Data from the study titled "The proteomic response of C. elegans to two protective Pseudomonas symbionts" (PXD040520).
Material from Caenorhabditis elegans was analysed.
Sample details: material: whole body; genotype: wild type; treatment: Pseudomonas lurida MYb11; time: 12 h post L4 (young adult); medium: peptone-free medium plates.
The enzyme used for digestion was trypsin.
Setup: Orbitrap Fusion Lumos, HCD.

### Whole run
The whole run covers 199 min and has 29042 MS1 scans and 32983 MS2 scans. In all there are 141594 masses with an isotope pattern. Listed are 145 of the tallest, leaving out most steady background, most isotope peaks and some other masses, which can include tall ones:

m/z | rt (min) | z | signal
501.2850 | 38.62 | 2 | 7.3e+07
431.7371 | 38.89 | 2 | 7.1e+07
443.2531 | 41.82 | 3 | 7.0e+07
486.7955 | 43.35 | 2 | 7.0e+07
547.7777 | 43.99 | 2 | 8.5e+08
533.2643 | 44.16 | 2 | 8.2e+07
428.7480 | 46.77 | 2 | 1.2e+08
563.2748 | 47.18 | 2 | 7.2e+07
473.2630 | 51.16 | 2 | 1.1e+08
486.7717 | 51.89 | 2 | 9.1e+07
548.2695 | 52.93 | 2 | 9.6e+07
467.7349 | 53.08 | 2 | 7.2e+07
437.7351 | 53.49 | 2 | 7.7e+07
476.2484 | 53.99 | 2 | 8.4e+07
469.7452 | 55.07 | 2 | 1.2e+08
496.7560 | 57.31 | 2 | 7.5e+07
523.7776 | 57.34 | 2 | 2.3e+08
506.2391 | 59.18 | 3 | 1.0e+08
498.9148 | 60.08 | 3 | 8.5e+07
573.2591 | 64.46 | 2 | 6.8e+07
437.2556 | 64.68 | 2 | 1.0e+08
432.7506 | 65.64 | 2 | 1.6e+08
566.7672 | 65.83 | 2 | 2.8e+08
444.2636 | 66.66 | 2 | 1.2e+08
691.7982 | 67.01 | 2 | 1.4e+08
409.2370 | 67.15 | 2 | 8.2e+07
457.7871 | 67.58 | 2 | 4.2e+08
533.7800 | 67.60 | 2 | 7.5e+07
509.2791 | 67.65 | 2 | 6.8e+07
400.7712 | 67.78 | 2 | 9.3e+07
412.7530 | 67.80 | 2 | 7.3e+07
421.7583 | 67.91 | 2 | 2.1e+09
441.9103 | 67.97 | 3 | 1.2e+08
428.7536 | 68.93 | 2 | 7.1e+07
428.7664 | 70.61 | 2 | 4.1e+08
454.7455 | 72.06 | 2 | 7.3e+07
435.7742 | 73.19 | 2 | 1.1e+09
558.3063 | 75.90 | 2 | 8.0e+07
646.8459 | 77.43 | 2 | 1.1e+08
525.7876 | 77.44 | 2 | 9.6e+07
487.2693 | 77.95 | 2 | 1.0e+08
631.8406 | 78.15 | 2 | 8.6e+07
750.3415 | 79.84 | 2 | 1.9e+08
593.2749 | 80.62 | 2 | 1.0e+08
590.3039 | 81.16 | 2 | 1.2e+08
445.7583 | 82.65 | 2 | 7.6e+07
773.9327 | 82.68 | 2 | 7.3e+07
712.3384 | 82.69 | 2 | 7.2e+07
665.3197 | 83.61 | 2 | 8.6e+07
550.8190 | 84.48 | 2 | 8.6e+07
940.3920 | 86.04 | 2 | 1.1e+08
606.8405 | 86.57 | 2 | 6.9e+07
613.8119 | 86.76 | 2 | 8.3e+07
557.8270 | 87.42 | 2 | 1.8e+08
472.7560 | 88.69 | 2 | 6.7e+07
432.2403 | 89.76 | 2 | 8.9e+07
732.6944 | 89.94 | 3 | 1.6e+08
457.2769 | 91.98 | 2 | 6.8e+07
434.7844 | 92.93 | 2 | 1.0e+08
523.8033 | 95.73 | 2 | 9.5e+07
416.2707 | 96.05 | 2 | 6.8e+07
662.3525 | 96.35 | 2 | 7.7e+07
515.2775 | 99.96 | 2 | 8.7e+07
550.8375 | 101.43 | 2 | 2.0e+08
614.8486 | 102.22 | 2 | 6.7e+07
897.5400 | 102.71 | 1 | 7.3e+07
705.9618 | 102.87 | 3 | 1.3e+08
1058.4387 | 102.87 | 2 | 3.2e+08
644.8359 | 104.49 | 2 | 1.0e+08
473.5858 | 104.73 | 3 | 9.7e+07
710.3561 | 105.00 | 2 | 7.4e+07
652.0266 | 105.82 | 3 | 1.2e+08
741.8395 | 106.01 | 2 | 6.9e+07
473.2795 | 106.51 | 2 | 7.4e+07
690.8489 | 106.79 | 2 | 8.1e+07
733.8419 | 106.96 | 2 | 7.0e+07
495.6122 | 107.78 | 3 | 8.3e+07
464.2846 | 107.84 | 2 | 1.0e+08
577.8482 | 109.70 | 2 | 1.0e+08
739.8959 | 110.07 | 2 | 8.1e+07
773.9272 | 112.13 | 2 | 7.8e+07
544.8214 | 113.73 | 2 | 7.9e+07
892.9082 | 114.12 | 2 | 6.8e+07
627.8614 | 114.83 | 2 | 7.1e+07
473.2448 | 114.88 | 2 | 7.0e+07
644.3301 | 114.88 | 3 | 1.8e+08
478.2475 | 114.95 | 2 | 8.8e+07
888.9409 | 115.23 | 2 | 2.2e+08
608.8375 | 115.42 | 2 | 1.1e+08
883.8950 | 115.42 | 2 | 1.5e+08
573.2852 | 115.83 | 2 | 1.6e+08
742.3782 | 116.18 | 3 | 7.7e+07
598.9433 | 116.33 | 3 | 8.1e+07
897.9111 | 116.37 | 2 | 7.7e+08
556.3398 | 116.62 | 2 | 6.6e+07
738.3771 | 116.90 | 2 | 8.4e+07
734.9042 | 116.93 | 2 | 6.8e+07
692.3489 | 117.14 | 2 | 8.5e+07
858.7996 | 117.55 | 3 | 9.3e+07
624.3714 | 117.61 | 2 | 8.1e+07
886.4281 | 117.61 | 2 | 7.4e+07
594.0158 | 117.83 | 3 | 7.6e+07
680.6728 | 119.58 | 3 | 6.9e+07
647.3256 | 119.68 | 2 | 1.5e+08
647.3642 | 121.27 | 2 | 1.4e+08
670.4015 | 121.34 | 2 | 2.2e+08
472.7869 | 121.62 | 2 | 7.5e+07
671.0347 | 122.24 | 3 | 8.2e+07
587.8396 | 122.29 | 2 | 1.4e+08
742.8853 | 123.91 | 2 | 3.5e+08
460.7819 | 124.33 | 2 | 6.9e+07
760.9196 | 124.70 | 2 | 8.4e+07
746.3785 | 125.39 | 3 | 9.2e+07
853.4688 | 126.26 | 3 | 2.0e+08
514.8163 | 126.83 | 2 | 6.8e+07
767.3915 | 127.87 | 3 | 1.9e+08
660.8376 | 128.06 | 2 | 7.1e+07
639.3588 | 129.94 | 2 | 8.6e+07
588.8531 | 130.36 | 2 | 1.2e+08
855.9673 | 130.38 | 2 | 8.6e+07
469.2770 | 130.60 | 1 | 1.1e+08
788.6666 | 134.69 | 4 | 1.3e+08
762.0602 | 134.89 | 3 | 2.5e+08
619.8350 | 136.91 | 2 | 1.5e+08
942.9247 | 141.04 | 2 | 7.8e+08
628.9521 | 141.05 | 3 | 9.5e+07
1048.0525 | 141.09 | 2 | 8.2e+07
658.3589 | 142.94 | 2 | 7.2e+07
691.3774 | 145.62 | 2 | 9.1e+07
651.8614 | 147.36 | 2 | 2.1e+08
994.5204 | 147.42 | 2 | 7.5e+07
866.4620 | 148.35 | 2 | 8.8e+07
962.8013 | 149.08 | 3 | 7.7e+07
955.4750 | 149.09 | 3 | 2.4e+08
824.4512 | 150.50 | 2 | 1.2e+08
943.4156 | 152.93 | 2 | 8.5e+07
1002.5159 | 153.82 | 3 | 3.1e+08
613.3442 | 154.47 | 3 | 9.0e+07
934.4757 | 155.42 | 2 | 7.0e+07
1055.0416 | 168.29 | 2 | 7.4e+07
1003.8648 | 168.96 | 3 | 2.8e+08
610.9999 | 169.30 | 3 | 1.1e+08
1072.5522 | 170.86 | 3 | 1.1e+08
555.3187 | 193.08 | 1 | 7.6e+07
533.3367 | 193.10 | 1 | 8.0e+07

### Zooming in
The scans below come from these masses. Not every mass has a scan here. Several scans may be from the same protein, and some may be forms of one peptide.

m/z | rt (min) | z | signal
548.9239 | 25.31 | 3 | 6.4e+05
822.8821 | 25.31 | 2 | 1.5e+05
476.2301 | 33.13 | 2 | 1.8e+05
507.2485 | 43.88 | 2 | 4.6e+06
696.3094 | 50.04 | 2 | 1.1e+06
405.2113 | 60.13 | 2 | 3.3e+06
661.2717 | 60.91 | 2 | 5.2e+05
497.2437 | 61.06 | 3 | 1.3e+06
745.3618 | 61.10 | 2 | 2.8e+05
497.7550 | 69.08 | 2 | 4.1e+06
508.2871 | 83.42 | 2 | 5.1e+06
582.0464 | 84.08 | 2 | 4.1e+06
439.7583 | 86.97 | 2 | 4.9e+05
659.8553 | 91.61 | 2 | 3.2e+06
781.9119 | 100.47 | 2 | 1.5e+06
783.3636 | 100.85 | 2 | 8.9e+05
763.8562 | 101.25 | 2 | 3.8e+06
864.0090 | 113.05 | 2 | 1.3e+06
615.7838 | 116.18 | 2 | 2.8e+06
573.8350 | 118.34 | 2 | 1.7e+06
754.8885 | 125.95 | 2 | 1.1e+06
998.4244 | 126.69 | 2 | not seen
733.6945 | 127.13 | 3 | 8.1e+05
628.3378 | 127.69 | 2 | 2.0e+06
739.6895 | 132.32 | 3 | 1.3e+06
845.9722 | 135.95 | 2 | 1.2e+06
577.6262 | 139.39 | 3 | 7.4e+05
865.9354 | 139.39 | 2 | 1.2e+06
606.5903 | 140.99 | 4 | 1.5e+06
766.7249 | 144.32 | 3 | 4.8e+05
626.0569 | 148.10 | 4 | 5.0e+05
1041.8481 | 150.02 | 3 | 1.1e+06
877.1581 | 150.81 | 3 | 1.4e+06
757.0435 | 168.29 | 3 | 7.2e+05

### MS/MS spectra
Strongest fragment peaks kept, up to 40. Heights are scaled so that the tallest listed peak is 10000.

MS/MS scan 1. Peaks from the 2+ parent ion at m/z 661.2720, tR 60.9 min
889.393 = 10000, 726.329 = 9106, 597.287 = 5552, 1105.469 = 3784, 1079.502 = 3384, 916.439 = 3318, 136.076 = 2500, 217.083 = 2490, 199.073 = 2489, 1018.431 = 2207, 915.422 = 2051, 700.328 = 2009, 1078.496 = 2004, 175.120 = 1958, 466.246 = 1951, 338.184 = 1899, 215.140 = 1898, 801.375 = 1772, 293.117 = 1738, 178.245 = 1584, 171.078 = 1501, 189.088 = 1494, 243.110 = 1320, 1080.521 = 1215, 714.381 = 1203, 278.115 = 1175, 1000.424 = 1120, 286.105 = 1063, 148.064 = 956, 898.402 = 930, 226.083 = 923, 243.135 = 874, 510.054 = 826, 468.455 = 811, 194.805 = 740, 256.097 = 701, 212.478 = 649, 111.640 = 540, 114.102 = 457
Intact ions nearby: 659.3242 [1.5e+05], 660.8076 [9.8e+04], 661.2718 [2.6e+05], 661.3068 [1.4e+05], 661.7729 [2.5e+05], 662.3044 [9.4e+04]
Fragment matches: 175.120 y1 +R | 338.184 y2 +Y | 466.246 y3 +Q | 597.287 y4 +M | 726.329 y5 +E | 889.393 y6 +Y | 1018.431 y7 +E | 1105.469 y8 +S | 217.083 b2 +ES | 1000.424 y7-18 | 199.073 b2-18 | 286.105 b3-18 | 189.088 a2 | 293.117 internal EY | 136.076 immonium Y
Leading candidate: ESSEYEMQYR, confident
Source protein: Intermediate filament protein ifb-1 (ifb-1, Q19289)

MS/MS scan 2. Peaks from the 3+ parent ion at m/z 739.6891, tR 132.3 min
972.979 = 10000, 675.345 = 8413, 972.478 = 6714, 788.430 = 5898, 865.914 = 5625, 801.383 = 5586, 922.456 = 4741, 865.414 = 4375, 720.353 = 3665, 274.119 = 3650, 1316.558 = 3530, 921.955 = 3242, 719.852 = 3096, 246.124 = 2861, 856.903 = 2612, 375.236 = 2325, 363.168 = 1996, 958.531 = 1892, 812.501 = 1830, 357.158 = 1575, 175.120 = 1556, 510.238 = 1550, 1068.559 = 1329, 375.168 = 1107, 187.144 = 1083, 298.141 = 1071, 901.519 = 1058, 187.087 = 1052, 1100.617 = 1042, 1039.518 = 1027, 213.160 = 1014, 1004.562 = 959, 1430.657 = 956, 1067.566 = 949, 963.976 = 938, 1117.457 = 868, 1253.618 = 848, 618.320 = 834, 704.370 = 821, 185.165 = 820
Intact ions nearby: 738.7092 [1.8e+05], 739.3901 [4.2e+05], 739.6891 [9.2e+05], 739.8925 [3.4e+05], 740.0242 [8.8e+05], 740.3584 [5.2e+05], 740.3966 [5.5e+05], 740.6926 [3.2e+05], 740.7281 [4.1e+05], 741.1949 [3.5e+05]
Fragment matches: 175.120 y1 +R | 375.236 y3 +TV | 618.320 y5 +QD | 675.345 y6 +G | 788.430 y7 +L | 901.519 y8 +I | 958.531 y9 +G | 1100.617 y11 +AA | 719.852 y15(2+) | 801.383 y16(2+) +Y | 865.414 y17(2+) +Q | 921.955 y18(2+) +I | 972.478 y19(2+) +T | 274.119 b2 +SW | 375.168 b3 +T | 1117.457 b10 | 1316.558 b13 +AAG | 856.903 y17-17(2+) | 357.158 b3-18 | 246.124 a2 | 720.353 y15(2+) 13C | 865.914 y17(2+) 13C | 922.456 y18(2+) 13C | 972.979 y19(2+) 13C
Leading candidate: SWTIQYGSGDAAGILGQDTVR + a sodium ion in place of a proton (+21.982 Da) (site open), probable
Source protein: Aspartic protease 6 (asp-6, O01530)

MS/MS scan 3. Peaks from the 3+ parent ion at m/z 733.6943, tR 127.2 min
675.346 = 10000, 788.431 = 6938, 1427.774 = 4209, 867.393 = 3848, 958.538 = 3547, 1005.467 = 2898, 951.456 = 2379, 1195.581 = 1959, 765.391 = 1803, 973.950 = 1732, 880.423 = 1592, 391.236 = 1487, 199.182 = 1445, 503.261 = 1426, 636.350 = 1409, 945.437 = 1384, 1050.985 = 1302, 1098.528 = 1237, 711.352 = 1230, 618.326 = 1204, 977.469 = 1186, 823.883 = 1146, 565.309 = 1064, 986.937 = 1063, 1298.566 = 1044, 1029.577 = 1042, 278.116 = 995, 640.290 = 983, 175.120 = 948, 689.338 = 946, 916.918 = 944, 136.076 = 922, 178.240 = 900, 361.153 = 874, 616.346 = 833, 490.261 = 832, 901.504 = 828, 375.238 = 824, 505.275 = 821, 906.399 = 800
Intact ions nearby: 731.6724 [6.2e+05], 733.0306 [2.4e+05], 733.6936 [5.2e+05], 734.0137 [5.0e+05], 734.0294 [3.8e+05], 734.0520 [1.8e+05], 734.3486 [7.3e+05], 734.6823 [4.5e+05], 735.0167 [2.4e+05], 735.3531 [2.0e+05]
Relative to scan 2, this peptide measures about 17.98 Da lighter. Recurring here: scan 2's y1, y3, y5, y6, y7, y8 and y9. Moved by the same mass: that scan's b13 to 1298.566.
Fragment matches: 175.120 y1 +R | 375.238 y3 +TV | 490.261 y4 +D | 618.326 y5 +Q | 675.346 y6 +G | 788.431 y7 +L | 901.504 y8 +I | 958.538 y9 +G | 1029.577 y10 +A | 278.116 b2 +SW[+3.9949] | 1298.566 b13 | 361.153 b3-18 | 136.076 immonium Y
Leading candidate: SW[+3.9949]TIQYGSGDAAGILGQDTVR, probable
Source protein: Aspartic protease 6 (asp-6, O01530)

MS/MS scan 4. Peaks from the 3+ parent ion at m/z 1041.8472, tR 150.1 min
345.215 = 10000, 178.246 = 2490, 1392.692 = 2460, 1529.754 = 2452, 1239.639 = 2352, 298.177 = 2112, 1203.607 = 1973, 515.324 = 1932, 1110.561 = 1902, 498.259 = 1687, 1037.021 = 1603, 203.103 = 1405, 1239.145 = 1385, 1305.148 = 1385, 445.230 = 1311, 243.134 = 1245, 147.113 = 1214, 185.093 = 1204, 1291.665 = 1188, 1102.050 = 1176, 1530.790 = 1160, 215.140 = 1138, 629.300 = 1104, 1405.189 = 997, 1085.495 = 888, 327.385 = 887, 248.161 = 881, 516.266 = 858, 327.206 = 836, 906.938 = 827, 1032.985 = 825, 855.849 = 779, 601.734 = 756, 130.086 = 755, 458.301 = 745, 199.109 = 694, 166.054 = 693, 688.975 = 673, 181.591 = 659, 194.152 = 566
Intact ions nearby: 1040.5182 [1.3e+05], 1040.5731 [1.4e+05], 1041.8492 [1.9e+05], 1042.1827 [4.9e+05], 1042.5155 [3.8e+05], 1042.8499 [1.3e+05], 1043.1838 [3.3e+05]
Fragment matches: 147.113 y1 +K | 248.161 y2 +T | 345.215 y3 +P | 458.301 y4 +L | 515.324 y5 +G | 1291.665 y12 | 1392.692 y13 +T | 1529.754 y14 +H | 1037.021 y20(2+) | 1110.561 y21(2+) +F | 1203.607 y23(2+) +SV | 203.103 b2 +TT | 445.230 b4 +IE | 516.266 b5 +A | 130.086 y1-17 | 327.206 y3-18 | 1102.050 y21-17(2+) | 185.093 b2-18 | 298.177 b3-18 | 498.259 b5-18 | 629.300 b6-18 | 199.109 internal PT | 215.140 internal TI | 243.134 internal IE
Leading candidate: TTIEAMASVFGGTQSLHTNSFDEALGLPTK, probable
Source protein: Probable methylmalonyl-CoA mutase, mitochondrial (mmcm-1, Q23381)

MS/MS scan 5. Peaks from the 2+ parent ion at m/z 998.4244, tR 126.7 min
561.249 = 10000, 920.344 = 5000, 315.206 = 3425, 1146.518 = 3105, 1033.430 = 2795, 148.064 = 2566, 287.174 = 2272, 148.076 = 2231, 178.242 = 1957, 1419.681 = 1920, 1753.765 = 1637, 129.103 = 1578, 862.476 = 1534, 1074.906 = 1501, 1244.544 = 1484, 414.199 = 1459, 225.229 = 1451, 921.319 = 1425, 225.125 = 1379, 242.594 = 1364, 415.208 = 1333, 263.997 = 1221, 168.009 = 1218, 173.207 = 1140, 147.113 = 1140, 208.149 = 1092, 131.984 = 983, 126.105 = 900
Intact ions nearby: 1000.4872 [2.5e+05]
Fragment matches: 561.249 y4 | 920.344 y7 +DED | 1033.430 y8 +I | 1146.518 y9 +L | 225.125 b2-18
Leading candidate: EIGDC[+57.0215]FQLIDEDPEC[+57.0215]R, probable
Source protein: Delta(3,5)-Delta(2,4)-dienoyl-CoA isomerase, mitochondrial (CELE_F58A6.1, Q20959)

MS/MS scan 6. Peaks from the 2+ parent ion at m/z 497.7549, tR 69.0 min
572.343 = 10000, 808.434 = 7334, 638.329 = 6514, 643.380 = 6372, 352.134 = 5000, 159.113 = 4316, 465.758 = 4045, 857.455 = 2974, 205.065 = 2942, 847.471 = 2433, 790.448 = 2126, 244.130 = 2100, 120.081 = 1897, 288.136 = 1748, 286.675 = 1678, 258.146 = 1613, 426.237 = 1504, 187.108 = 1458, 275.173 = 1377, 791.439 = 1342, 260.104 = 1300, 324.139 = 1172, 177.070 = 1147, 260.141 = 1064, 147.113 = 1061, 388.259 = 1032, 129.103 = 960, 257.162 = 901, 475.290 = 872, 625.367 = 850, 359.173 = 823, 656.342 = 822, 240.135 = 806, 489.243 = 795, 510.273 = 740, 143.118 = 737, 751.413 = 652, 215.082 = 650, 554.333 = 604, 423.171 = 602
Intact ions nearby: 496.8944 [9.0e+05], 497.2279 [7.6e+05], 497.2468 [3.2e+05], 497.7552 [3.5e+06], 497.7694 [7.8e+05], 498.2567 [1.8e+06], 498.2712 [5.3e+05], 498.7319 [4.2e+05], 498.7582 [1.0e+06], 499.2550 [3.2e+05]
Fragment matches: 147.113 y1 +K | 275.173 y2 +Q | 388.259 y3 +L | 475.290 y4 +S | 572.343 y5 +P | 286.675 y5(2+) | 643.380 y6 +A | 790.448 y7 +F | 847.471 y8 +G | 205.065 b2 +M[+15.9949]G | 352.134 b3 +F | 423.171 b4 +A | 129.103 y1-18 | 257.162 y2-18 | 258.146 y2-17 | 554.333 y5-18 | 625.367 y6-18 | 288.136 b3-64 | 359.173 b4-64 | 656.342 b7-64 | 177.070 a2 | 324.139 a3 | 465.758 precursor-64(2+) | 489.243 precursor-17(2+) | 426.237 internal PSLQ | 120.081 immonium F
Leading candidate: M[+15.9949]GFAPSLQK, confident
Source protein: Aspartic protease 6 (asp-6, O01530)

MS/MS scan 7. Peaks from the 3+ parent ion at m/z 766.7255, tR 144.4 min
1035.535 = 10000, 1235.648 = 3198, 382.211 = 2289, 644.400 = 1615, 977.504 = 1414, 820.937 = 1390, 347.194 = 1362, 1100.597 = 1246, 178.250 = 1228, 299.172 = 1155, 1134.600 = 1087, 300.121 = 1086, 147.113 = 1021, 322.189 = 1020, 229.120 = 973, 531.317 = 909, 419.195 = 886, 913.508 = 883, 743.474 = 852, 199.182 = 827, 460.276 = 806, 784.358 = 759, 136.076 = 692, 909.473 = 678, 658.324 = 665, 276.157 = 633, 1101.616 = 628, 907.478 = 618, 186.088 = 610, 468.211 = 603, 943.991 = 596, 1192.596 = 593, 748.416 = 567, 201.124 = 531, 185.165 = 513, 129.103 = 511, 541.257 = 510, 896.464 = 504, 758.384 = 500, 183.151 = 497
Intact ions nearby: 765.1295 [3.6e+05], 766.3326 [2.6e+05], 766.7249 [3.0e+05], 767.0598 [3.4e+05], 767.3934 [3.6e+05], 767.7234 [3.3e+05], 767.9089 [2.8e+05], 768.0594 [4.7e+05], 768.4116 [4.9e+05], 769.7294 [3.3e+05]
Fragment matches: 147.113 y1 +K | 276.157 y2 +E | 347.194 y3 +A | 460.276 y4 +L | 531.317 y5 +A | 644.400 y6 +L | 743.474 y7 +V | 1100.597 y10 +DQN | 820.937 y15(2+) | 1035.535 y19(2+) | 229.120 b2 +LD | 419.195 b3 +W[+3.9949] | 658.324 b6 +APA | 129.103 y1-18 | 896.464 y17-17(2+) | 201.124 a2 | 300.121 internal PSD | 468.211 internal PAPSD
Leading candidate: LDW[+3.9949]APAPSDLQDQNVLALAEK, probable
Source protein: NADP-dependent oxidoreductase domain-containing protein (C07D8.6, P91020)

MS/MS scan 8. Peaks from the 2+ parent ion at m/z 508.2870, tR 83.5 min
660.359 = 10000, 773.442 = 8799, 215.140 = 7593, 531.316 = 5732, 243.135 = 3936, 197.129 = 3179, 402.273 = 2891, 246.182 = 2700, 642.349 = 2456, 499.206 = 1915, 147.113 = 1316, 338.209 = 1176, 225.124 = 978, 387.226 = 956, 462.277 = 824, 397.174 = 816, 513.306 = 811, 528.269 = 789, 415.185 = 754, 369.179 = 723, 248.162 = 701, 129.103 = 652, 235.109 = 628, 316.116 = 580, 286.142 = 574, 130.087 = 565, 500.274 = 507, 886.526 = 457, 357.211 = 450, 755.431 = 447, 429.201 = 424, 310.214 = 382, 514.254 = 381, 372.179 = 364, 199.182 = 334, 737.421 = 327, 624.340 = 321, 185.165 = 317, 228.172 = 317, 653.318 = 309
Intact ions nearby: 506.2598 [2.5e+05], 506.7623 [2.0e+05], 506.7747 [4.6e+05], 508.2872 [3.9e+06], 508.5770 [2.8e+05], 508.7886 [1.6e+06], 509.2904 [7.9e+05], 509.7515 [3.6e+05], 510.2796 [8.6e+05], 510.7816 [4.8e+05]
Fragment matches: 147.113 y1 +K | 246.182 y2 +V | 402.273 y4 +GV | 531.316 y5 +E | 660.359 y6 +E | 773.442 y7 +L | 387.226 y7(2+) | 886.526 y8 +L | 243.135 b2 +EL | 129.103 y1-18 | 130.087 y1-17 | 228.172 y2-18 | 513.306 y5-18 | 642.349 y6-18 | 755.431 y7-18 | 225.124 b2-18 | 338.209 b3-18 | 653.318 b6-18 | 215.140 a2 | 286.142 internal EGV | 316.116 internal EEG | 372.179 internal LEE | 415.185 internal EEGV | 429.201 internal LEEG
Leading candidate: ELLEEGVVK, confident
Source protein: NADP-dependent oxidoreductase domain-containing protein (C07D8.6, P91020)

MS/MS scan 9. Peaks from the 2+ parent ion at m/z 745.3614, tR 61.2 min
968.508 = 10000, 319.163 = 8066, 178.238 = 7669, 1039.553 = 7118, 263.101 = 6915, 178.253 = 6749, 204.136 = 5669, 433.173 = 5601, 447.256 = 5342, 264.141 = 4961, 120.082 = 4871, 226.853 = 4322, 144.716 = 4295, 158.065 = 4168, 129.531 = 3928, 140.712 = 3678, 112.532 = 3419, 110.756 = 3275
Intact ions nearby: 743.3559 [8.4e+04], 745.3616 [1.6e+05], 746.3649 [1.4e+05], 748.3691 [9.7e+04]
Fragment matches: 204.136 y2 +GK | 319.163 y3 +N[+0.9840] | 447.256 y4 +K | 968.508 y9 | 1039.553 y10 +A | 263.101 b2 +FD | 433.173 b4-18 | 120.082 immonium F
Leading candidate: FDSTASSTFVKN[+0.9840]GK, probable
Source protein: Aspartic protease 6 (asp-6, O01530)

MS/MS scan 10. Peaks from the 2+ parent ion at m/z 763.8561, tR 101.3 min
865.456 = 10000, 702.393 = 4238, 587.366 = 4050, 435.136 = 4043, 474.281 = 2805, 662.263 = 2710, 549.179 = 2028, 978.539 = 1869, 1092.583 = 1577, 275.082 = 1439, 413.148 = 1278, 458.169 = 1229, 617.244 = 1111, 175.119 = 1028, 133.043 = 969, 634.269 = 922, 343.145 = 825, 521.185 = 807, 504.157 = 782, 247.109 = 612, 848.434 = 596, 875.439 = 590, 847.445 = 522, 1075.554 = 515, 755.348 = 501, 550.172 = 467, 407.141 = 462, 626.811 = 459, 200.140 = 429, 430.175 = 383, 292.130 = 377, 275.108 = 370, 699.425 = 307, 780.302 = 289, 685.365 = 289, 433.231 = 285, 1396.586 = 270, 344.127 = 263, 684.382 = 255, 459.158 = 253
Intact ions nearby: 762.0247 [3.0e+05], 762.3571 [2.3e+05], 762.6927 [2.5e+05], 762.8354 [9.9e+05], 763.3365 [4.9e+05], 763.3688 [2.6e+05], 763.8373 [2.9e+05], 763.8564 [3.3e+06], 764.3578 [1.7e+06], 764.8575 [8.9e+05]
Fragment matches: 175.119 y1 +R | 474.281 y4 +GNK | 587.366 y5 +I | 702.393 y6 +D | 865.456 y7 +Y | 433.231 y7(2+) | 978.539 y8 +I | 1092.583 y9 +N | 626.811 y10(2+) +C[+57.0215] | 275.108 b2 +[-17.0265]-QY | 435.136 b3 +C[+57.0215] | 549.179 b4 +N | 662.263 b5 +I | 684.382 y6-18 | 685.365 y6-17 | 847.445 y7-18 | 848.434 y7-17 | 1075.554 y9-17 | 247.109 a2 | 407.141 a3 | 521.185 a4 | 634.269 a5 | 755.348 precursor-17(2+) | 275.082 internal C[+57.0215]N | 133.043 immonium C(cam)
Leading candidate: [-17.0265]-QYC[+57.0215]NIYDIGNKR, confident
Source protein: Aspartic protease 6 (asp-6, O01530)

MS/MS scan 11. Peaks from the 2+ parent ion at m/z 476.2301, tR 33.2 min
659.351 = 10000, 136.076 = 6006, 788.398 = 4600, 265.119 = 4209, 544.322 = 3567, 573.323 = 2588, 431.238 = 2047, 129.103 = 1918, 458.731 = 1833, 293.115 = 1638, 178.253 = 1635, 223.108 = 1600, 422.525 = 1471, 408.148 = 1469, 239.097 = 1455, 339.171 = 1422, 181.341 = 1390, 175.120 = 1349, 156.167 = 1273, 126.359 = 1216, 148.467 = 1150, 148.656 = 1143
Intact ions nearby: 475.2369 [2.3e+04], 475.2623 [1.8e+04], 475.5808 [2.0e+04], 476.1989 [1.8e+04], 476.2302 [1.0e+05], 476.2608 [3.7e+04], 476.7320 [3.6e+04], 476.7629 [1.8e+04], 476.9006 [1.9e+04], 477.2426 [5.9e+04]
Fragment matches: 175.120 y1 +R | 431.238 y3 +QQ | 544.322 y4 +I | 659.351 y5 +D | 788.398 y6 +E | 293.115 b2 +YE | 265.119 a2 | 136.076 immonium Y
Leading candidate: YEDIQQR, confident
Source protein: Intermediate filament protein ifb-1 (ifb-1, Q19289)

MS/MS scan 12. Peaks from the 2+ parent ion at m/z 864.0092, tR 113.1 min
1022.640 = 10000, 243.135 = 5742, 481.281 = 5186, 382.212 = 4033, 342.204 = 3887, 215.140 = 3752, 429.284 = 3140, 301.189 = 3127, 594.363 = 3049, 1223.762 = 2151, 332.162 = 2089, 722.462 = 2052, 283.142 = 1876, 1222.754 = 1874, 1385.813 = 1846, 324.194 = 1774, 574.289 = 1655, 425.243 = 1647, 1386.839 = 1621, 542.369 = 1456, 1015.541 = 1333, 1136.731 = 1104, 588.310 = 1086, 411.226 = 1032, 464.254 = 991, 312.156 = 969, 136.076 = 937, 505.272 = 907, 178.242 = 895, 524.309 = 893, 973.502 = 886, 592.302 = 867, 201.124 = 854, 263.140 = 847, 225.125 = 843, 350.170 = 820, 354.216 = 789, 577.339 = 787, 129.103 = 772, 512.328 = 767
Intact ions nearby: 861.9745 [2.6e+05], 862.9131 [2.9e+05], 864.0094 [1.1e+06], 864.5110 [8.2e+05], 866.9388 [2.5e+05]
Fragment matches: 301.189 y3 +PGK | 429.284 y4 +K | 542.369 y5 +I | 1022.640 y10 | 1222.754 y12 +SI | 1385.813 y13 +Y | 243.135 b2 +EI | 342.204 b3 +V | 505.272 b4 +Y | 592.302 b5 +S | 129.103 y1-18 | 225.125 b2-18 | 324.194 b3-18 | 574.289 b5-18 | 215.140 a2 | 201.124 internal SI | 263.140 internal VY | 283.142 internal PAN | 332.162 internal VYS-18 | 350.170 internal VYS | 382.212 internal PANV | 481.281 internal PANVV | 594.363 internal PANVVI | 136.076 immonium Y | 1223.762 y12 13C
Leading candidate: EIVYSIPANVVIKPGK, confident
Source protein: Intermediate filament protein ifb-1 (ifb-1, Q19289)

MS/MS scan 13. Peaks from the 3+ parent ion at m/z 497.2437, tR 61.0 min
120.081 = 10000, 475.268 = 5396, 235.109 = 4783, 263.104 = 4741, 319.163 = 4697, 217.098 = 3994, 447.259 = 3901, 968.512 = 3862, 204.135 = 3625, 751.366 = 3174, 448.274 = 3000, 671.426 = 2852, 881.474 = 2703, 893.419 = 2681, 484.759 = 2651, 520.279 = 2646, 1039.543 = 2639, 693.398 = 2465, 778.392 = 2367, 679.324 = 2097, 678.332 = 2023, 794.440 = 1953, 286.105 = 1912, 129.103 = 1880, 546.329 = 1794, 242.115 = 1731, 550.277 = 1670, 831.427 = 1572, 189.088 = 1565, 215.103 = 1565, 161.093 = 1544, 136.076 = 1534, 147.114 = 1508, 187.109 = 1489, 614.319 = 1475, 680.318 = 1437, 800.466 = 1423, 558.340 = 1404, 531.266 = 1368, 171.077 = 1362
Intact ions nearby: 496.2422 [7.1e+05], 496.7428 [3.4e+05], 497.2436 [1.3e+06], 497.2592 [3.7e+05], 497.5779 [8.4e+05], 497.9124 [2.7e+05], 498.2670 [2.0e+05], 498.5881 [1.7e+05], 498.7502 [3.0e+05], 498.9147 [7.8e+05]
The same neutral mass as scan 9, at another charge and at about the same time. Recurring here: scan 9's b2, y2, y3, y4, y9 and y10.
Fragment matches: 147.114 y1 +K | 204.135 y2 +G | 319.163 y3 +N[+0.9840] | 447.259 y4 +K | 546.329 y5 +V | 693.398 y6 +F | 794.440 y7 +T | 881.474 y8 +S | 968.512 y9 +S | 484.759 y9(2+) | 1039.543 y10 +A | 520.279 y10(2+) | 614.319 y12(2+) +ST | 263.104 b2 +FD | 129.103 y1-18 | 187.109 y2-17 | 235.109 a2 | 161.093 internal ST-28 | 171.077 internal ST-18 | 189.088 internal ST | 120.081 immonium F
Leading candidate: FDSTASSTFVKN[+0.9840]GK, confident
Source protein: Aspartic protease 6 (asp-6, O01530)

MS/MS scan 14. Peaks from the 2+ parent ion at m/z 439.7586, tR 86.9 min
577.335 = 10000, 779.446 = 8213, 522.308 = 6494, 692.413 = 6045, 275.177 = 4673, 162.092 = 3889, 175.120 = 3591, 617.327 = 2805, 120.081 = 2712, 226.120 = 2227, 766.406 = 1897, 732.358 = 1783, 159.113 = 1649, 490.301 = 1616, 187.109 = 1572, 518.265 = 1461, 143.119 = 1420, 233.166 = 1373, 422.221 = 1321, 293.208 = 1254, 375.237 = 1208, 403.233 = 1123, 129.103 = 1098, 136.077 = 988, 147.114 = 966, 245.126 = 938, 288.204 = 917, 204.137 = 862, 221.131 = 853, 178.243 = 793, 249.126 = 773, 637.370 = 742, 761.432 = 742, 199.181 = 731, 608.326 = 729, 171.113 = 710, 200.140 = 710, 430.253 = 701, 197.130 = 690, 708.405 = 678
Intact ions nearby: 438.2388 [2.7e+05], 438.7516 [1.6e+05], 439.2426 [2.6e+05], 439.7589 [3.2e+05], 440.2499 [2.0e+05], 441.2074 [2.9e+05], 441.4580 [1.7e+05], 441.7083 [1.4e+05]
Fragment matches: 175.120 y1 +R | 375.237 y3 +IS | 522.308 y4 +F | 692.413 y6 +GI | 779.446 y7 +S | 187.109 b2 +VS | 245.126 y2-17 | 761.432 y7-18 | 226.120 b3-18 | 159.113 a2 | 143.119 internal GI-28 | 171.113 internal GI | 120.081 immonium F
Leading candidate: VSGIFISR, confident
Source protein: Partitioning defective protein 6 (par-6, Q9NAN2)

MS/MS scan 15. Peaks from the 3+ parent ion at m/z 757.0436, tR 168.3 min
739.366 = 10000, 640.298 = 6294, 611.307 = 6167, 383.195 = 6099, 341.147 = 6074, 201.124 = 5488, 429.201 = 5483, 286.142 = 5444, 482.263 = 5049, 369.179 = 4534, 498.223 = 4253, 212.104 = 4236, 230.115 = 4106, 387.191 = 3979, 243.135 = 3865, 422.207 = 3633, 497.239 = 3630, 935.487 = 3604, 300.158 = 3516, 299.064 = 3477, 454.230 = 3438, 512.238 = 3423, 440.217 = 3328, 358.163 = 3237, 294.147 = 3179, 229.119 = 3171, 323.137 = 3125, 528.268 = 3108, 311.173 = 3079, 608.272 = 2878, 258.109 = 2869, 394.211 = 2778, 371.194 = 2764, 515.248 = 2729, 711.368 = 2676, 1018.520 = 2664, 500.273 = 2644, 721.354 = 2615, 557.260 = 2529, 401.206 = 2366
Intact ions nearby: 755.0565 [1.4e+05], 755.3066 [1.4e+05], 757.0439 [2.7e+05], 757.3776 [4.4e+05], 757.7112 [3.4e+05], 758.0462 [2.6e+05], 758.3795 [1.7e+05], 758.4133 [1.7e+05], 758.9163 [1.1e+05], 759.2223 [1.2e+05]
Fragment matches: 935.487 y7 | 229.119 b2 +ID | 1018.520 y8-64 | 201.124 a2
Leading candidate: IDFQNQVQTLM[+15.9949]EELEFLR, possible
Source protein: Intermediate filament protein ifb-1 (ifb-1, Q19289), if the peptide is right

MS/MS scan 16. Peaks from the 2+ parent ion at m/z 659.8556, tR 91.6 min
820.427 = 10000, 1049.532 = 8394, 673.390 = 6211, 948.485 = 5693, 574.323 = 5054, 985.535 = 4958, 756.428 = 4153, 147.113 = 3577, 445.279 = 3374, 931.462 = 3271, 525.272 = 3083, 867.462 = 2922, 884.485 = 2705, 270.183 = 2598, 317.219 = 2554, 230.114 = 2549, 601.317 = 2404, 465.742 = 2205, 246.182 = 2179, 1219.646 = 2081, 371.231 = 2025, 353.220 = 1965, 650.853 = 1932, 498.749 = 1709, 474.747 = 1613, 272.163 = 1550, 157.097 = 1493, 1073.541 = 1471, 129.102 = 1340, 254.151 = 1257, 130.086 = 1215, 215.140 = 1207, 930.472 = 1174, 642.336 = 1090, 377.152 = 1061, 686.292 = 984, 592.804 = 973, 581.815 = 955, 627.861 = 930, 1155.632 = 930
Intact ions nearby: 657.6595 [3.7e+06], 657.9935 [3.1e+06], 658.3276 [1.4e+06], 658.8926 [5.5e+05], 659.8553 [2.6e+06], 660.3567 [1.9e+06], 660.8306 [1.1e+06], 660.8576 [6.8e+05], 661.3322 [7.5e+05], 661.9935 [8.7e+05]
Fragment matches: 147.113 y1 +K | 246.182 y2 +V | 317.219 y3 +A | 445.279 y4 +Q | 574.323 y5 +E | 673.390 y6 +V | 820.427 y7 +M[+15.9949] | 948.485 y8 +Q | 474.747 y8(2+) | 1049.532 y9 +T | 525.272 y9(2+) | 581.815 y10(2+) +L | 1219.646 y11 +G | 157.097 b2 +VG | 270.183 b3 +L | 371.231 b4 +T | 1073.541 b10 | 130.086 y1-17 | 756.428 y7-64 | 884.485 y8-64 | 930.472 y8-18 | 931.462 y8-17 | 465.742 y8-18(2+) | 985.535 y9-64 | 601.317 y11-18(2+) | 353.220 b4-18 | 129.102 a2 | 627.861 precursor-64(2+) | 650.853 precursor-18(2+) | 215.140 internal LT | 230.114 internal TQ | 254.151 internal GLT-18 | 272.163 internal GLT | 377.152 internal TQM[+15.9949]
Leading candidate: VGLTQM[+15.9949]VEQAVK, confident
Source protein: Intermediate filament protein ifb-1 (ifb-1, Q19289)

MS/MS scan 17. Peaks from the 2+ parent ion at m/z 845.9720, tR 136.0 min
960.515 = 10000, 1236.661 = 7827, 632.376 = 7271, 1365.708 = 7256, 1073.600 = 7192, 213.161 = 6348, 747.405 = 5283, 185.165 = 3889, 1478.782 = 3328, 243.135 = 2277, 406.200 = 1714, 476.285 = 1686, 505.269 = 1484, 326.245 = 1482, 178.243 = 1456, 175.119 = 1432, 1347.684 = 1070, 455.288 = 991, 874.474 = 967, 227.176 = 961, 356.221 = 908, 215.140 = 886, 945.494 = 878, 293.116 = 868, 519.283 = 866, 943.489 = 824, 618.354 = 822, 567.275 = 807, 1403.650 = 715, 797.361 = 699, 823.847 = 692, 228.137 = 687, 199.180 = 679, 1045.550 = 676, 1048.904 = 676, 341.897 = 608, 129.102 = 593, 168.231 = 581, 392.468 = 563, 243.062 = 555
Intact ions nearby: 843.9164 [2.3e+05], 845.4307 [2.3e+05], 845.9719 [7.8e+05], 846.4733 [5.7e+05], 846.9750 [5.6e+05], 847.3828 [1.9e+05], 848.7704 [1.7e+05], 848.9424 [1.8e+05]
Fragment matches: 175.119 y1 +R | 476.285 y4 +TTV | 632.376 y6 +GV | 747.405 y7 +D | 960.515 y9 +NV | 1073.600 y10 +L | 1236.661 y11 +Y | 1365.708 y12 +E | 1478.782 y13 +I | 213.161 b2 +VL | 326.245 b3 +I | 455.288 b4 +E | 618.354 b5 +Y | 943.489 y9-17 | 185.165 a2 | 199.180 internal LI-28 | 215.140 internal IE-28 | 227.176 internal LI | 228.137 internal LN | 243.135 internal IE | 293.116 internal EY | 356.221 internal LIE | 406.200 internal IEY | 519.283 internal LIEY
Leading candidate: VLIEYLNVDGVTTVR, confident
Source protein: Histidine--tRNA ligase (hars-1, P34183)

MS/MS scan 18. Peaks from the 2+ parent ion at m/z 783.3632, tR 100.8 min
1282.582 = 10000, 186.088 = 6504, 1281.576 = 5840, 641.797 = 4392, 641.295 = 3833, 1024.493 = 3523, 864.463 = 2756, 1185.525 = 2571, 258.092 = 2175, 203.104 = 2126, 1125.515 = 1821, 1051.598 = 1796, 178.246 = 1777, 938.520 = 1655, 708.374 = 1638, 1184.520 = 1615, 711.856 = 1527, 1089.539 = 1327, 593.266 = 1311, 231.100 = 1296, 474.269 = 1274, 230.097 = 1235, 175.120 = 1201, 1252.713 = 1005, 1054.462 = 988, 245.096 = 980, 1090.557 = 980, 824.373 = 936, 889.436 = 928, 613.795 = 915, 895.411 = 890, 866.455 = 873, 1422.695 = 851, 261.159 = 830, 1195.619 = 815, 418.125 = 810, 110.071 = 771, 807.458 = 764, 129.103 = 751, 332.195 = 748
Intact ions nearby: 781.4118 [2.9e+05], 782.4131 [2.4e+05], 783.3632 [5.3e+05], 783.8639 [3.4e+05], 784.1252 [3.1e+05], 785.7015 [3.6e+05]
Fragment matches: 175.120 y1 +R | 474.269 y4 +GIE | 708.374 y6 +SF | 864.463 y8 +GV | 1024.493 y9 +C[+57.0215] | 1184.520 y10 +C[+57.0215] | 1281.576 y11 +P | 641.295 y11(2+) | 186.088 b2 +AN | 418.125 internal PC[+57.0215]C[+57.0215] | 641.797 y11(2+) 13C
Leading candidate: ANVPC[+57.0215]C[+57.0215]GVSFGIER, confident
Source protein: Histidine--tRNA ligase (hars-1, P34183)

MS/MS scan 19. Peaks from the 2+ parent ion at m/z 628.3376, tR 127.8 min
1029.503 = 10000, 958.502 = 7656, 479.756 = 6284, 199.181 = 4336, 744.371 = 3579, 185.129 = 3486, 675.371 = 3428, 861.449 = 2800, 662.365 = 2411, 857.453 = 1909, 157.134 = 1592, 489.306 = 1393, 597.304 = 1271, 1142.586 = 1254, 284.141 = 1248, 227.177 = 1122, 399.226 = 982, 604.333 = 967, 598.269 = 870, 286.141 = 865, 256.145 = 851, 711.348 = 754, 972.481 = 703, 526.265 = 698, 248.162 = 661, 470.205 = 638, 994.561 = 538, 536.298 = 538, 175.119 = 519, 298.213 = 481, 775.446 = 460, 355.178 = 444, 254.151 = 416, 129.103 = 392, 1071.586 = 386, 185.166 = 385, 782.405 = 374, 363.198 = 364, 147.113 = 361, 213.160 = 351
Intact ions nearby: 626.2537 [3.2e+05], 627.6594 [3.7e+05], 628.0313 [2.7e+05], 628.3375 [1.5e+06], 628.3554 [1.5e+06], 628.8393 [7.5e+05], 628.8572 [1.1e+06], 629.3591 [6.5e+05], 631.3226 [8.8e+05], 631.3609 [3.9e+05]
Fragment matches: 175.119 y1 +R | 363.198 y3 +TS | 526.265 y4 +Y | 597.304 y5 +A | 744.371 y6 +F | 857.453 y7 +I | 972.481 y8 +D | 1029.503 y9 +G | 1142.586 y10 +I | 227.177 b2 +II | 399.226 b4 +GD | 199.181 a2 | 286.141 internal IGD
Leading candidate: IIGDIFAYTSR, confident
Source protein: Probable methylmalonyl-CoA mutase, mitochondrial (mmcm-1, Q23381)
Probable second peptide in the scan: ALLPWADGAITK (2+), giving 147.113 y1 | 185.129 b2 | 248.162 y2 | 298.213 b3 | 489.306 y5 | 604.333 y6 | 675.371 y7 | 861.449 y8 | 958.502 y9 | 1071.586 y10

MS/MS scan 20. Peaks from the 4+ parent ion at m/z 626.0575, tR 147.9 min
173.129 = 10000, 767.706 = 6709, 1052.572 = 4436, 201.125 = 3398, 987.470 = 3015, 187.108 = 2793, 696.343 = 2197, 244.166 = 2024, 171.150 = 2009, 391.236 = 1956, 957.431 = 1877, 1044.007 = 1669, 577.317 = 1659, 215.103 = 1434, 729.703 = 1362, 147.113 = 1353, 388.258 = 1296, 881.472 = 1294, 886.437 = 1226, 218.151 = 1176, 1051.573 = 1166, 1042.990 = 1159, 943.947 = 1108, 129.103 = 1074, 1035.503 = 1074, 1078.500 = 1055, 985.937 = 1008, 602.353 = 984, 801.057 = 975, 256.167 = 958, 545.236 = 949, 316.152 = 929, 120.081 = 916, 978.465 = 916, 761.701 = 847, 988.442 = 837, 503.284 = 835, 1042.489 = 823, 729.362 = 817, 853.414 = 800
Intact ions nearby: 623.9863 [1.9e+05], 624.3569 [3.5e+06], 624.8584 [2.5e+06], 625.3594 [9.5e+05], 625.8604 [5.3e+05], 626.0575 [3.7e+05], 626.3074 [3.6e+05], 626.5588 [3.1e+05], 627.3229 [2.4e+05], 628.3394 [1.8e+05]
Fragment matches: 147.113 y1 +K | 218.151 y2 +A | 388.258 y4 +GL | 503.284 y5 +D | 602.353 y6 +V | 943.947 y19(2+) | 987.470 y20(2+) +S | 1044.007 y21(2+) +I | 201.125 b2 +TV | 316.152 b3 +D | 129.103 y1-18 | 1052.572 y11-18 | 978.465 y20-18(2+) | 1035.503 y21-17(2+) | 173.129 a2 | 187.108 internal SV | 215.103 internal VD | 120.081 immonium F
Leading candidate: TVDVISDTGTSFLGGPQSVVDGLAK and a calcium ion in place of two protons (+37.947 Da), position not fixed by the fragments, possible
Source protein: Aspartic protease 6 (asp-6, O01530), if the peptide is right

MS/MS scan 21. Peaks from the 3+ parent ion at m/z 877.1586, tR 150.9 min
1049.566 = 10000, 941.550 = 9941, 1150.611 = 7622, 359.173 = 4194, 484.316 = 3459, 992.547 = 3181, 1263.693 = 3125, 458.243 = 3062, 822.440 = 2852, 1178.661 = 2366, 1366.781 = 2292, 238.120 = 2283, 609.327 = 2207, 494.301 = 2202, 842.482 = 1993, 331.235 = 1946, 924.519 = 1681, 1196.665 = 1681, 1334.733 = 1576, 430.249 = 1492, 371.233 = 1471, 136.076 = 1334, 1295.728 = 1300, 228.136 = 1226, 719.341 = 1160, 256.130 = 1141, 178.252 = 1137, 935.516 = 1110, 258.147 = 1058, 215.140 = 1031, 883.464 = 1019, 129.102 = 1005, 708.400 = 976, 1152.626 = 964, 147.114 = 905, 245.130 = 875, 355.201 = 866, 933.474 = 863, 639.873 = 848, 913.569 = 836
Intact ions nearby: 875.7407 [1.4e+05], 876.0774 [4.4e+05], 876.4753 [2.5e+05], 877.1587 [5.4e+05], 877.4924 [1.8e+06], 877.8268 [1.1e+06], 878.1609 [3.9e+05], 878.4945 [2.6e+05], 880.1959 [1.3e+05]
Fragment matches: 147.114 y1 +K | 331.235 y3 +LA | 494.301 y4 +Y | 609.327 y5 +D | 708.400 y6 +V | 822.440 y7 +N | 935.516 y8 +I | 992.547 y9 +G | 1049.566 y10 +G | 1150.611 y11 +T | 1263.693 y12 +L | 1334.733 y13 +A | 258.147 b2 +KE | 371.233 b3 +I | 484.316 b4 +L | 842.482 b7 +PFN | 941.550 b8 +V | 1196.665 b11 +PGT | 1295.728 b12 +V | 1366.781 b13 +A | 129.102 y1-18 | 924.519 b8-17 | 1178.661 b11-18 | 215.140 internal LT | 228.136 internal IN | 238.120 internal PGT-18 | 245.130 internal PF | 256.130 internal PGT | 355.201 internal VPGT | 359.173 internal PFN | 458.243 internal PFNV | 136.076 immonium Y
Leading candidate: KEILPFNVPGTVALTGGINVDYLAK, confident
Source protein: Candidate secreted effector protein (y62h9a.3, Q9XWT5)

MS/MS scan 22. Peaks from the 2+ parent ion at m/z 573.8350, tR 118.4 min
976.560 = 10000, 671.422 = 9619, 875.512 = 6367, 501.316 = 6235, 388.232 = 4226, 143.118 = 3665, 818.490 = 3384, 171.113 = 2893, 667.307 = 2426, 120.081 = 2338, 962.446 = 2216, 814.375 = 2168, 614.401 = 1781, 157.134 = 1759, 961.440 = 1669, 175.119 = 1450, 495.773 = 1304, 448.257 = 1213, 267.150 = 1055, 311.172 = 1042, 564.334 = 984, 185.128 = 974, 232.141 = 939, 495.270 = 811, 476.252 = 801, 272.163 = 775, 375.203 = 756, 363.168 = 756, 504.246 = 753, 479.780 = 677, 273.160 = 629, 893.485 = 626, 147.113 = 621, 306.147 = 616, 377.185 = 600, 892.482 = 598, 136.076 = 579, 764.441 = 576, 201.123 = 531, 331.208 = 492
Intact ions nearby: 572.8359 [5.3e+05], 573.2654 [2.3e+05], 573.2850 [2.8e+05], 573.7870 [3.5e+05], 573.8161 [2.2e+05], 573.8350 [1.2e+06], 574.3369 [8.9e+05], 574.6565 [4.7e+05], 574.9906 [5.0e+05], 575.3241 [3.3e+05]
Fragment matches: 175.119 y1 +R | 232.141 y2 +G | 331.208 y3 +V | 388.232 y4 +G | 501.316 y5 +I | 614.401 y6 +I | 671.422 y7 +G | 818.490 y8 +F | 875.512 y9 +G | 976.560 y10 +T | 171.113 b2 +AV | 272.163 b3 +T | 476.252 b5 +GF | 479.780 y10-18(2+) | 311.172 b4-18 | 143.118 a2 | 448.257 a5 | 201.123 internal VT | 306.147 internal TGF | 363.168 internal TGFG | 375.203 internal GFGI | 120.081 immonium F
Leading candidate: AVTGFGIIGVGR, confident
Source protein: WD_REPEATS_REGION domain-containing protein (CELE_Y39G10AR.9, Q95XR3)

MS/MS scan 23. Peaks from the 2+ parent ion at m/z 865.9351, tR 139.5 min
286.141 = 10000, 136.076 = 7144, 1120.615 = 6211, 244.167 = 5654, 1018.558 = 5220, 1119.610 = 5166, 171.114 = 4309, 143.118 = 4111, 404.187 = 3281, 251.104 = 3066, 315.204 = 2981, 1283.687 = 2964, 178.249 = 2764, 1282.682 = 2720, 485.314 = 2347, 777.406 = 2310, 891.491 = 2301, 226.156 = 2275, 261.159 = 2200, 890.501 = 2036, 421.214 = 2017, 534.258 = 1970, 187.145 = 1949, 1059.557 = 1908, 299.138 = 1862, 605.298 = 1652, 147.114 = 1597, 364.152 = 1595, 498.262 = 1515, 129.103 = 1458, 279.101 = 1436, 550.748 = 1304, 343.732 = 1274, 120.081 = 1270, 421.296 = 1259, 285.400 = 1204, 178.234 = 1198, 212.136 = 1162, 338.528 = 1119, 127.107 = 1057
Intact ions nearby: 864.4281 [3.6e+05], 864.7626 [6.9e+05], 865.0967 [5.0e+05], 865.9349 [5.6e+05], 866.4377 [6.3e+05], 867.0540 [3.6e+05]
Fragment matches: 147.114 y1 +K | 244.167 y2 +P | 315.204 y3 +A | 485.314 y5 +AV | 890.501 y8 +IYE | 1018.558 y10 +GA | 1119.610 y11 +T | 1282.682 y12 +Y | 171.114 b2 +GL | 286.141 b3 +D | 129.103 y1-18 | 226.156 y2-18 | 143.118 a2 | 251.104 internal DY-28 | 279.101 internal DY | 364.152 internal YEA | 136.076 immonium Y | 1120.615 y11 13C | 1283.687 y12 13C
Leading candidate: GLDYYTGAIYEAVAPK, confident
Source protein: Histidine--tRNA ligase (hars-1, P34183)

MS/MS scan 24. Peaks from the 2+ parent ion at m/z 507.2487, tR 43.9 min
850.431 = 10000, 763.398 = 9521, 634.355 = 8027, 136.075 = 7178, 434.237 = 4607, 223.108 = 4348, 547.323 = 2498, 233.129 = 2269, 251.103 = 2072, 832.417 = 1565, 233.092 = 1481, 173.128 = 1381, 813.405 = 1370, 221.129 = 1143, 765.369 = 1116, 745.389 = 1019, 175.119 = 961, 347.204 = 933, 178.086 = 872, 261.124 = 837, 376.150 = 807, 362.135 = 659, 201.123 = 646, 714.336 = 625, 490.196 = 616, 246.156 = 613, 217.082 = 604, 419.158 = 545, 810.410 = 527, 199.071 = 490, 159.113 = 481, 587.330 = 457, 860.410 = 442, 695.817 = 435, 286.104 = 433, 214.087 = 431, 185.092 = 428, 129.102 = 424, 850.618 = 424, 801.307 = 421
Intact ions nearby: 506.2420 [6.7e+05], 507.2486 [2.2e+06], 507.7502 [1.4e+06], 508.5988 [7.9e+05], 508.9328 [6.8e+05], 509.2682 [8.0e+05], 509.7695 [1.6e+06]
Fragment matches: 175.119 y1 +R | 246.156 y2 +A | 347.204 y3 +T | 434.237 y4 +S | 547.323 y5 +L | 634.355 y6 +S | 763.398 y7 +E | 850.431 y8 +S | 251.103 b2 +YS | 745.389 y7-18 | 832.417 y8-18 | 233.092 b2-18 | 362.135 b3-18 | 223.108 a2 | 173.128 internal SL-28 | 199.071 internal SE-18 | 201.123 internal SL | 217.082 internal SE | 136.075 immonium Y
Leading candidate: YSESLSTAR, confident
Source protein: Intermediate filament protein ifb-1 (ifb-1, Q19289)

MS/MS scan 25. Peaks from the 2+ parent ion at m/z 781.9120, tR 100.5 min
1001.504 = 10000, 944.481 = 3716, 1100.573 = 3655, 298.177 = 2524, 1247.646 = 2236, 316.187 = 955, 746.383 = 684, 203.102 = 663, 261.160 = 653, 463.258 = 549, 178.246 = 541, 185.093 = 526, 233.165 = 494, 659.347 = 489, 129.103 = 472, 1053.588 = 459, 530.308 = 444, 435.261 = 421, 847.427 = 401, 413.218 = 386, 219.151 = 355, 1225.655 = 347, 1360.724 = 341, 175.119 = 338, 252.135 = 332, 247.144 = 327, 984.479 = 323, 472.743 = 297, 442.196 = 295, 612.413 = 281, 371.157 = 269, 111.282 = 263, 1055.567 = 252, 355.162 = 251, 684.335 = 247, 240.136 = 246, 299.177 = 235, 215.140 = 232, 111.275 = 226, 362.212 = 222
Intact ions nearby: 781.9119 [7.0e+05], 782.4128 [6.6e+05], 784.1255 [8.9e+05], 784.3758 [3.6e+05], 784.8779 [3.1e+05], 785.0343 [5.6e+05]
Fragment matches: 175.119 y1 +R | 530.308 y4 +QNL | 659.347 y5 +E | 746.383 y6 +S | 847.427 y7 +T | 944.481 y8 +P | 472.743 y8(2+) | 1001.504 y9 +G | 1100.573 y10 +V | 1247.646 y11 +F | 1360.724 y12 +I | 203.102 b2 +TT | 316.187 b3 +I | 463.258 b4 +F | 984.479 y9-17 | 185.093 b2-18 | 298.177 b3-18 | 435.261 a4 | 215.140 internal TI | 219.151 internal FV-28 | 233.165 internal IF-28 | 247.144 internal FV | 261.160 internal IF
Leading candidate: TTIFVGPTSEQNLR, confident
Source protein: WD_REPEATS_REGION domain-containing protein (CELE_Y39G10AR.9, Q95XR3)

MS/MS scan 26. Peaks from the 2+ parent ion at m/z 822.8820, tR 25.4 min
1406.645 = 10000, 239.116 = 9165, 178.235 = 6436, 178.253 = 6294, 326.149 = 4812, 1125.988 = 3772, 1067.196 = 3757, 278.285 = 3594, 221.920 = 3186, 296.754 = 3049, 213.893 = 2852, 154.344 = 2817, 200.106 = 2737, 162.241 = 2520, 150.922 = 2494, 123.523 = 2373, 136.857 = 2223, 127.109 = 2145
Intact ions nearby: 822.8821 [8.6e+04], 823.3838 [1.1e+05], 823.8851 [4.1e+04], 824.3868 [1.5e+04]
Fragment matches: 1406.645 y12 | 239.116 b2 +TH | 326.149 b3 +S
Leading candidate: THSLQQQENTDSTR, possible
Source protein: Intermediate filament protein ifb-1 (ifb-1, Q19289), if the peptide is right

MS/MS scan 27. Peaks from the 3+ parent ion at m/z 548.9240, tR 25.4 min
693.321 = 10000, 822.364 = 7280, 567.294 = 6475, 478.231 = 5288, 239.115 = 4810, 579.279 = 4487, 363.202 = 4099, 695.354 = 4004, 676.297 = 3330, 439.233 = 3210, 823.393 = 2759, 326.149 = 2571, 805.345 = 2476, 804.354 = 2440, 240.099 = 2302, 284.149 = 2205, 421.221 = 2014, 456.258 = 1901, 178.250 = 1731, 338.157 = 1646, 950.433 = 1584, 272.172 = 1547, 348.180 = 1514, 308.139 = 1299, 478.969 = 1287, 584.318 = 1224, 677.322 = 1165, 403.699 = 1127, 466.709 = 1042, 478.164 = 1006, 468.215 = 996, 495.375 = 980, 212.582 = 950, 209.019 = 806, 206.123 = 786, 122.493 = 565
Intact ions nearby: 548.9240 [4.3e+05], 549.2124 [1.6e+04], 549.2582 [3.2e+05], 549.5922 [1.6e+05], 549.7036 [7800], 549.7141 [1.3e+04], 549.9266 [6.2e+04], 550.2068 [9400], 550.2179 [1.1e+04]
Fragment matches: 363.202 y3 +STR | 478.231 y4 +D | 579.279 y5 +T | 693.321 y6 +N | 822.364 y7 +E | 950.433 y8 +Q | 239.115 b2 +TH | 326.149 b3 +S | 439.233 b4 +L | 567.294 b5 +Q | 284.149 b5(2+) | 695.354 b6 +Q | 348.180 b6(2+) | 676.297 y6-17 | 338.157 y6-18(2+) | 804.354 y7-18 | 805.345 y7-17 | 466.709 y8-18(2+) | 308.139 b3-18 | 421.221 b4-18 | 403.699 b7-17(2+) | 468.215 b8-17(2+)
Leading candidate: THSLQQQENTDSTR, confident
Source protein: Intermediate filament protein ifb-1 (ifb-1, Q19289)

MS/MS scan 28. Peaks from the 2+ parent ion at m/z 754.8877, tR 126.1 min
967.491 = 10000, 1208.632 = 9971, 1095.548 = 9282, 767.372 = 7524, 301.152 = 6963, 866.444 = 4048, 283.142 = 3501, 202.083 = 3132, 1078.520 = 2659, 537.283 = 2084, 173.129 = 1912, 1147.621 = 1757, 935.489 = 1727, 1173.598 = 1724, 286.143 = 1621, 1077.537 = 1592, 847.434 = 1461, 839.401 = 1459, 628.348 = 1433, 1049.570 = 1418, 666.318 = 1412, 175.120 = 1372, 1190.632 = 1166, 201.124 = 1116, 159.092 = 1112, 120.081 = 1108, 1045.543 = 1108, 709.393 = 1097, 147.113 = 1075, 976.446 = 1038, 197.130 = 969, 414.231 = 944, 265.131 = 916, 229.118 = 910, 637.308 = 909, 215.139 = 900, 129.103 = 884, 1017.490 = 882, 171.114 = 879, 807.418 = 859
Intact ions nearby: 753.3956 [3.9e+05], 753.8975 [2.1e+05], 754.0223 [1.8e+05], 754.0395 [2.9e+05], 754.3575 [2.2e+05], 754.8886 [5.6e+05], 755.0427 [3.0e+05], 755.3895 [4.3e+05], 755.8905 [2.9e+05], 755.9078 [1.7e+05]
Fragment matches: 175.120 y1 +R | 537.283 y4 +TFN | 666.318 y5 +E | 767.372 y6 +T | 866.444 y7 +V | 967.491 y8 +T | 1095.548 y9 +Q | 1208.632 y10 +L | 202.083 b2 +NS | 301.152 b3 +V | 1077.537 y9-18 | 1078.520 y9-17 | 1190.632 y10-18 | 283.142 b3-18 | 173.129 internal TV-28 | 201.124 internal TV | 120.081 immonium F
Leading candidate: NSVLQTVTETFNR, confident
Source protein: Histidine--tRNA ligase (hars-1, P34183)

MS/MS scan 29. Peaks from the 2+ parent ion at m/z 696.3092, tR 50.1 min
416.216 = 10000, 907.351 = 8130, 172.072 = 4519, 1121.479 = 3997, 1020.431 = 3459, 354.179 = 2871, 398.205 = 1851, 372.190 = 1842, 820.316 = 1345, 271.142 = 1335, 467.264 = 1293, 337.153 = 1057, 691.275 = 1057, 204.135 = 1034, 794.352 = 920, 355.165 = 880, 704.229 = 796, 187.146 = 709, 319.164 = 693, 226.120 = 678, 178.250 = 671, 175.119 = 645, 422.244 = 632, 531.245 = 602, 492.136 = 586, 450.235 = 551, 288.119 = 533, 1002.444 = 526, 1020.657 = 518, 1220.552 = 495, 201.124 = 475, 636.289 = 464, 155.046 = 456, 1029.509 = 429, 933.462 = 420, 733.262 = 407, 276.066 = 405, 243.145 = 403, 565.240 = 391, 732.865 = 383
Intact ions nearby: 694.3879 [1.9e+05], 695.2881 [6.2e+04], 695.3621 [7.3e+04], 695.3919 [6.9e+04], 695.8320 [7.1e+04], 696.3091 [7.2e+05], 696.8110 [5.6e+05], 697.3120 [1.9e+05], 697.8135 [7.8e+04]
Fragment matches: 204.135 y2 +GK | 319.164 y3 +N[+0.9840] | 416.216 y4 +P | 531.245 y5 +D | 691.275 y6 +C[+57.0215] | 820.316 y7 +E | 907.351 y8 +S | 1020.431 y9 +I | 1121.479 y10 +T | 1220.552 y11 +V | 172.072 b2 +GN | 271.142 b3 +V | 372.190 b4 +T | 398.205 y4-18 | 155.046 b2-17 | 354.179 b4-18 | 355.165 b4-17 | 467.264 b5-18 | 243.145 a3 | 201.124 internal VT | 276.066 internal C[+57.0215]D
Leading candidate: GNVTISEC[+57.0215]DPN[+0.9840]GK, confident
Source protein: Intermediate filament protein ifb-1 (ifb-1, Q19289)

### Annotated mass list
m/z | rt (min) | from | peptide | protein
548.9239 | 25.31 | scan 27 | THSLQQQENTDSTR | ifb-1
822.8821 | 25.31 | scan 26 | THSLQQQENTDSTR (uncertain) | ifb-1, if the peptide is right
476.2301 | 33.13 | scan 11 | YEDIQQR | ifb-1
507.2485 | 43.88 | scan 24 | YSESLSTAR | ifb-1
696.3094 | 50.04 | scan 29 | GNVTISEC[+57.0215]DPN[+0.9840]GK | ifb-1
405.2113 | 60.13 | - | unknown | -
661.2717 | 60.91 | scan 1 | ESSEYEMQYR | ifb-1
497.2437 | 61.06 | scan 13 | FDSTASSTFVKN[+0.9840]GK | asp-6
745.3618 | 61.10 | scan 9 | FDSTASSTFVKN[+0.9840]GK | asp-6
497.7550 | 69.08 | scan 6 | M[+15.9949]GFAPSLQK | asp-6
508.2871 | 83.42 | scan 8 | ELLEEGVVK | C07D8.6
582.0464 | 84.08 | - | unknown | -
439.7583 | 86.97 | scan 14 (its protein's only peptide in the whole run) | VSGIFISR | par-6 (rests on one peptide)
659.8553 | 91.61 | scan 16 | VGLTQM[+15.9949]VEQAVK | ifb-1
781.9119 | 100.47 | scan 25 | TTIFVGPTSEQNLR | WD_REPEATS_REGION domain-containing protein (Q95XR3)
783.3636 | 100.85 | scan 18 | ANVPC[+57.0215]C[+57.0215]GVSFGIER | hars-1
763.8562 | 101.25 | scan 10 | [-17.0265]-QYC[+57.0215]NIYDIGNKR | asp-6
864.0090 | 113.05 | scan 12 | EIVYSIPANVVIKPGK | ifb-1
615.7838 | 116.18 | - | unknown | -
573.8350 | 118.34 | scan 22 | AVTGFGIIGVGR | WD_REPEATS_REGION domain-containing protein (Q95XR3)
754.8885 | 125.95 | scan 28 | NSVLQTVTETFNR | hars-1
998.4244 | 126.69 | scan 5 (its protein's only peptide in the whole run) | EIGDC[+57.0215]FQLIDEDPEC[+57.0215]R | Delta(3,5)-Delta(2,4)-dienoyl-CoA isomerase, mitochondrial (Q20959) (rests on one peptide)
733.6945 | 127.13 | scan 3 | SW[+3.9949]TIQYGSGDAAGILGQDTVR | asp-6
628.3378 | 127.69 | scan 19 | IIGDIFAYTSR | mmcm-1
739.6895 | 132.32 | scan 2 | SWTIQYGSGDAAGILGQDTVR + a sodium ion in place of a proton (+21.982 Da) (site open) | asp-6
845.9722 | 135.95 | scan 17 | VLIEYLNVDGVTTVR | hars-1
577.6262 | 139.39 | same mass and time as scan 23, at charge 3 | GLDYYTGAIYEAVAPK | hars-1
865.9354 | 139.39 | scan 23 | GLDYYTGAIYEAVAPK | hars-1
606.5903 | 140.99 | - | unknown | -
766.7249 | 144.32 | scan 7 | LDW[+3.9949]APAPSDLQDQNVLALAEK | C07D8.6
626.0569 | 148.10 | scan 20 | TVDVISDTGTSFLGGPQSVVDGLAK plus a calcium ion in place of two protons (+37.947 Da), site not determined (only a guess) | asp-6, if the peptide is right
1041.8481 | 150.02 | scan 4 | TTIEAMASVFGGTQSLHTNSFDEALGLPTK | mmcm-1
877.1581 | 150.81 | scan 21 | KEILPFNVPGTVALTGGINVDYLAK | y62h9a.3
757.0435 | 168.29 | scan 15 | IDFQNQVQTLM[+15.9949]EELEFLR (uncertain) | ifb-1, if the peptide is right

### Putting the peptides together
- Scans 1, 11, 12, 16, 24, 27 and 29: 7 peptides of Intermediate filament protein ifb-1 (ifb-1, Q19289). These scans cover residues 6-15, 131-139, 170-176, 433-458, 476-488 and 517-532 of its 589 residues. Scans 15 and 26 may belong here too.
- Scans 2, 3, 6, 9, 10 and 13: 4 peptides of Aspartic protease 6 (asp-6, O01530). These scans cover residues 112-146 and 369-389 of its 389 residues. Scan 20 may belong here too.
- Scans 4 and 19: 2 peptides of Probable methylmalonyl-CoA mutase, mitochondrial (mmcm-1, Q23381). These scans cover residues 233-243 and 362-391 of its 744 residues.
- Scans 7 and 8: 2 peptides of NADP-dependent oxidoreductase domain-containing protein (C07D8.6, P91020). These scans cover residues 64-72 and 220-240 of its 317 residues.
- Scans 17, 18, 23 and 28: 4 peptides of Histidine--tRNA ligase (hars-1, P34183). These scans cover residues 80-92, 317-331, 339-354 and 394-407 of its 521 residues.
- Scans 22 and 25: 2 peptides of WD_REPEATS_REGION domain-containing protein (CELE_Y39G10AR.9, Q95XR3). These scans cover residues 113-126 and 215-226 of its 419 residues.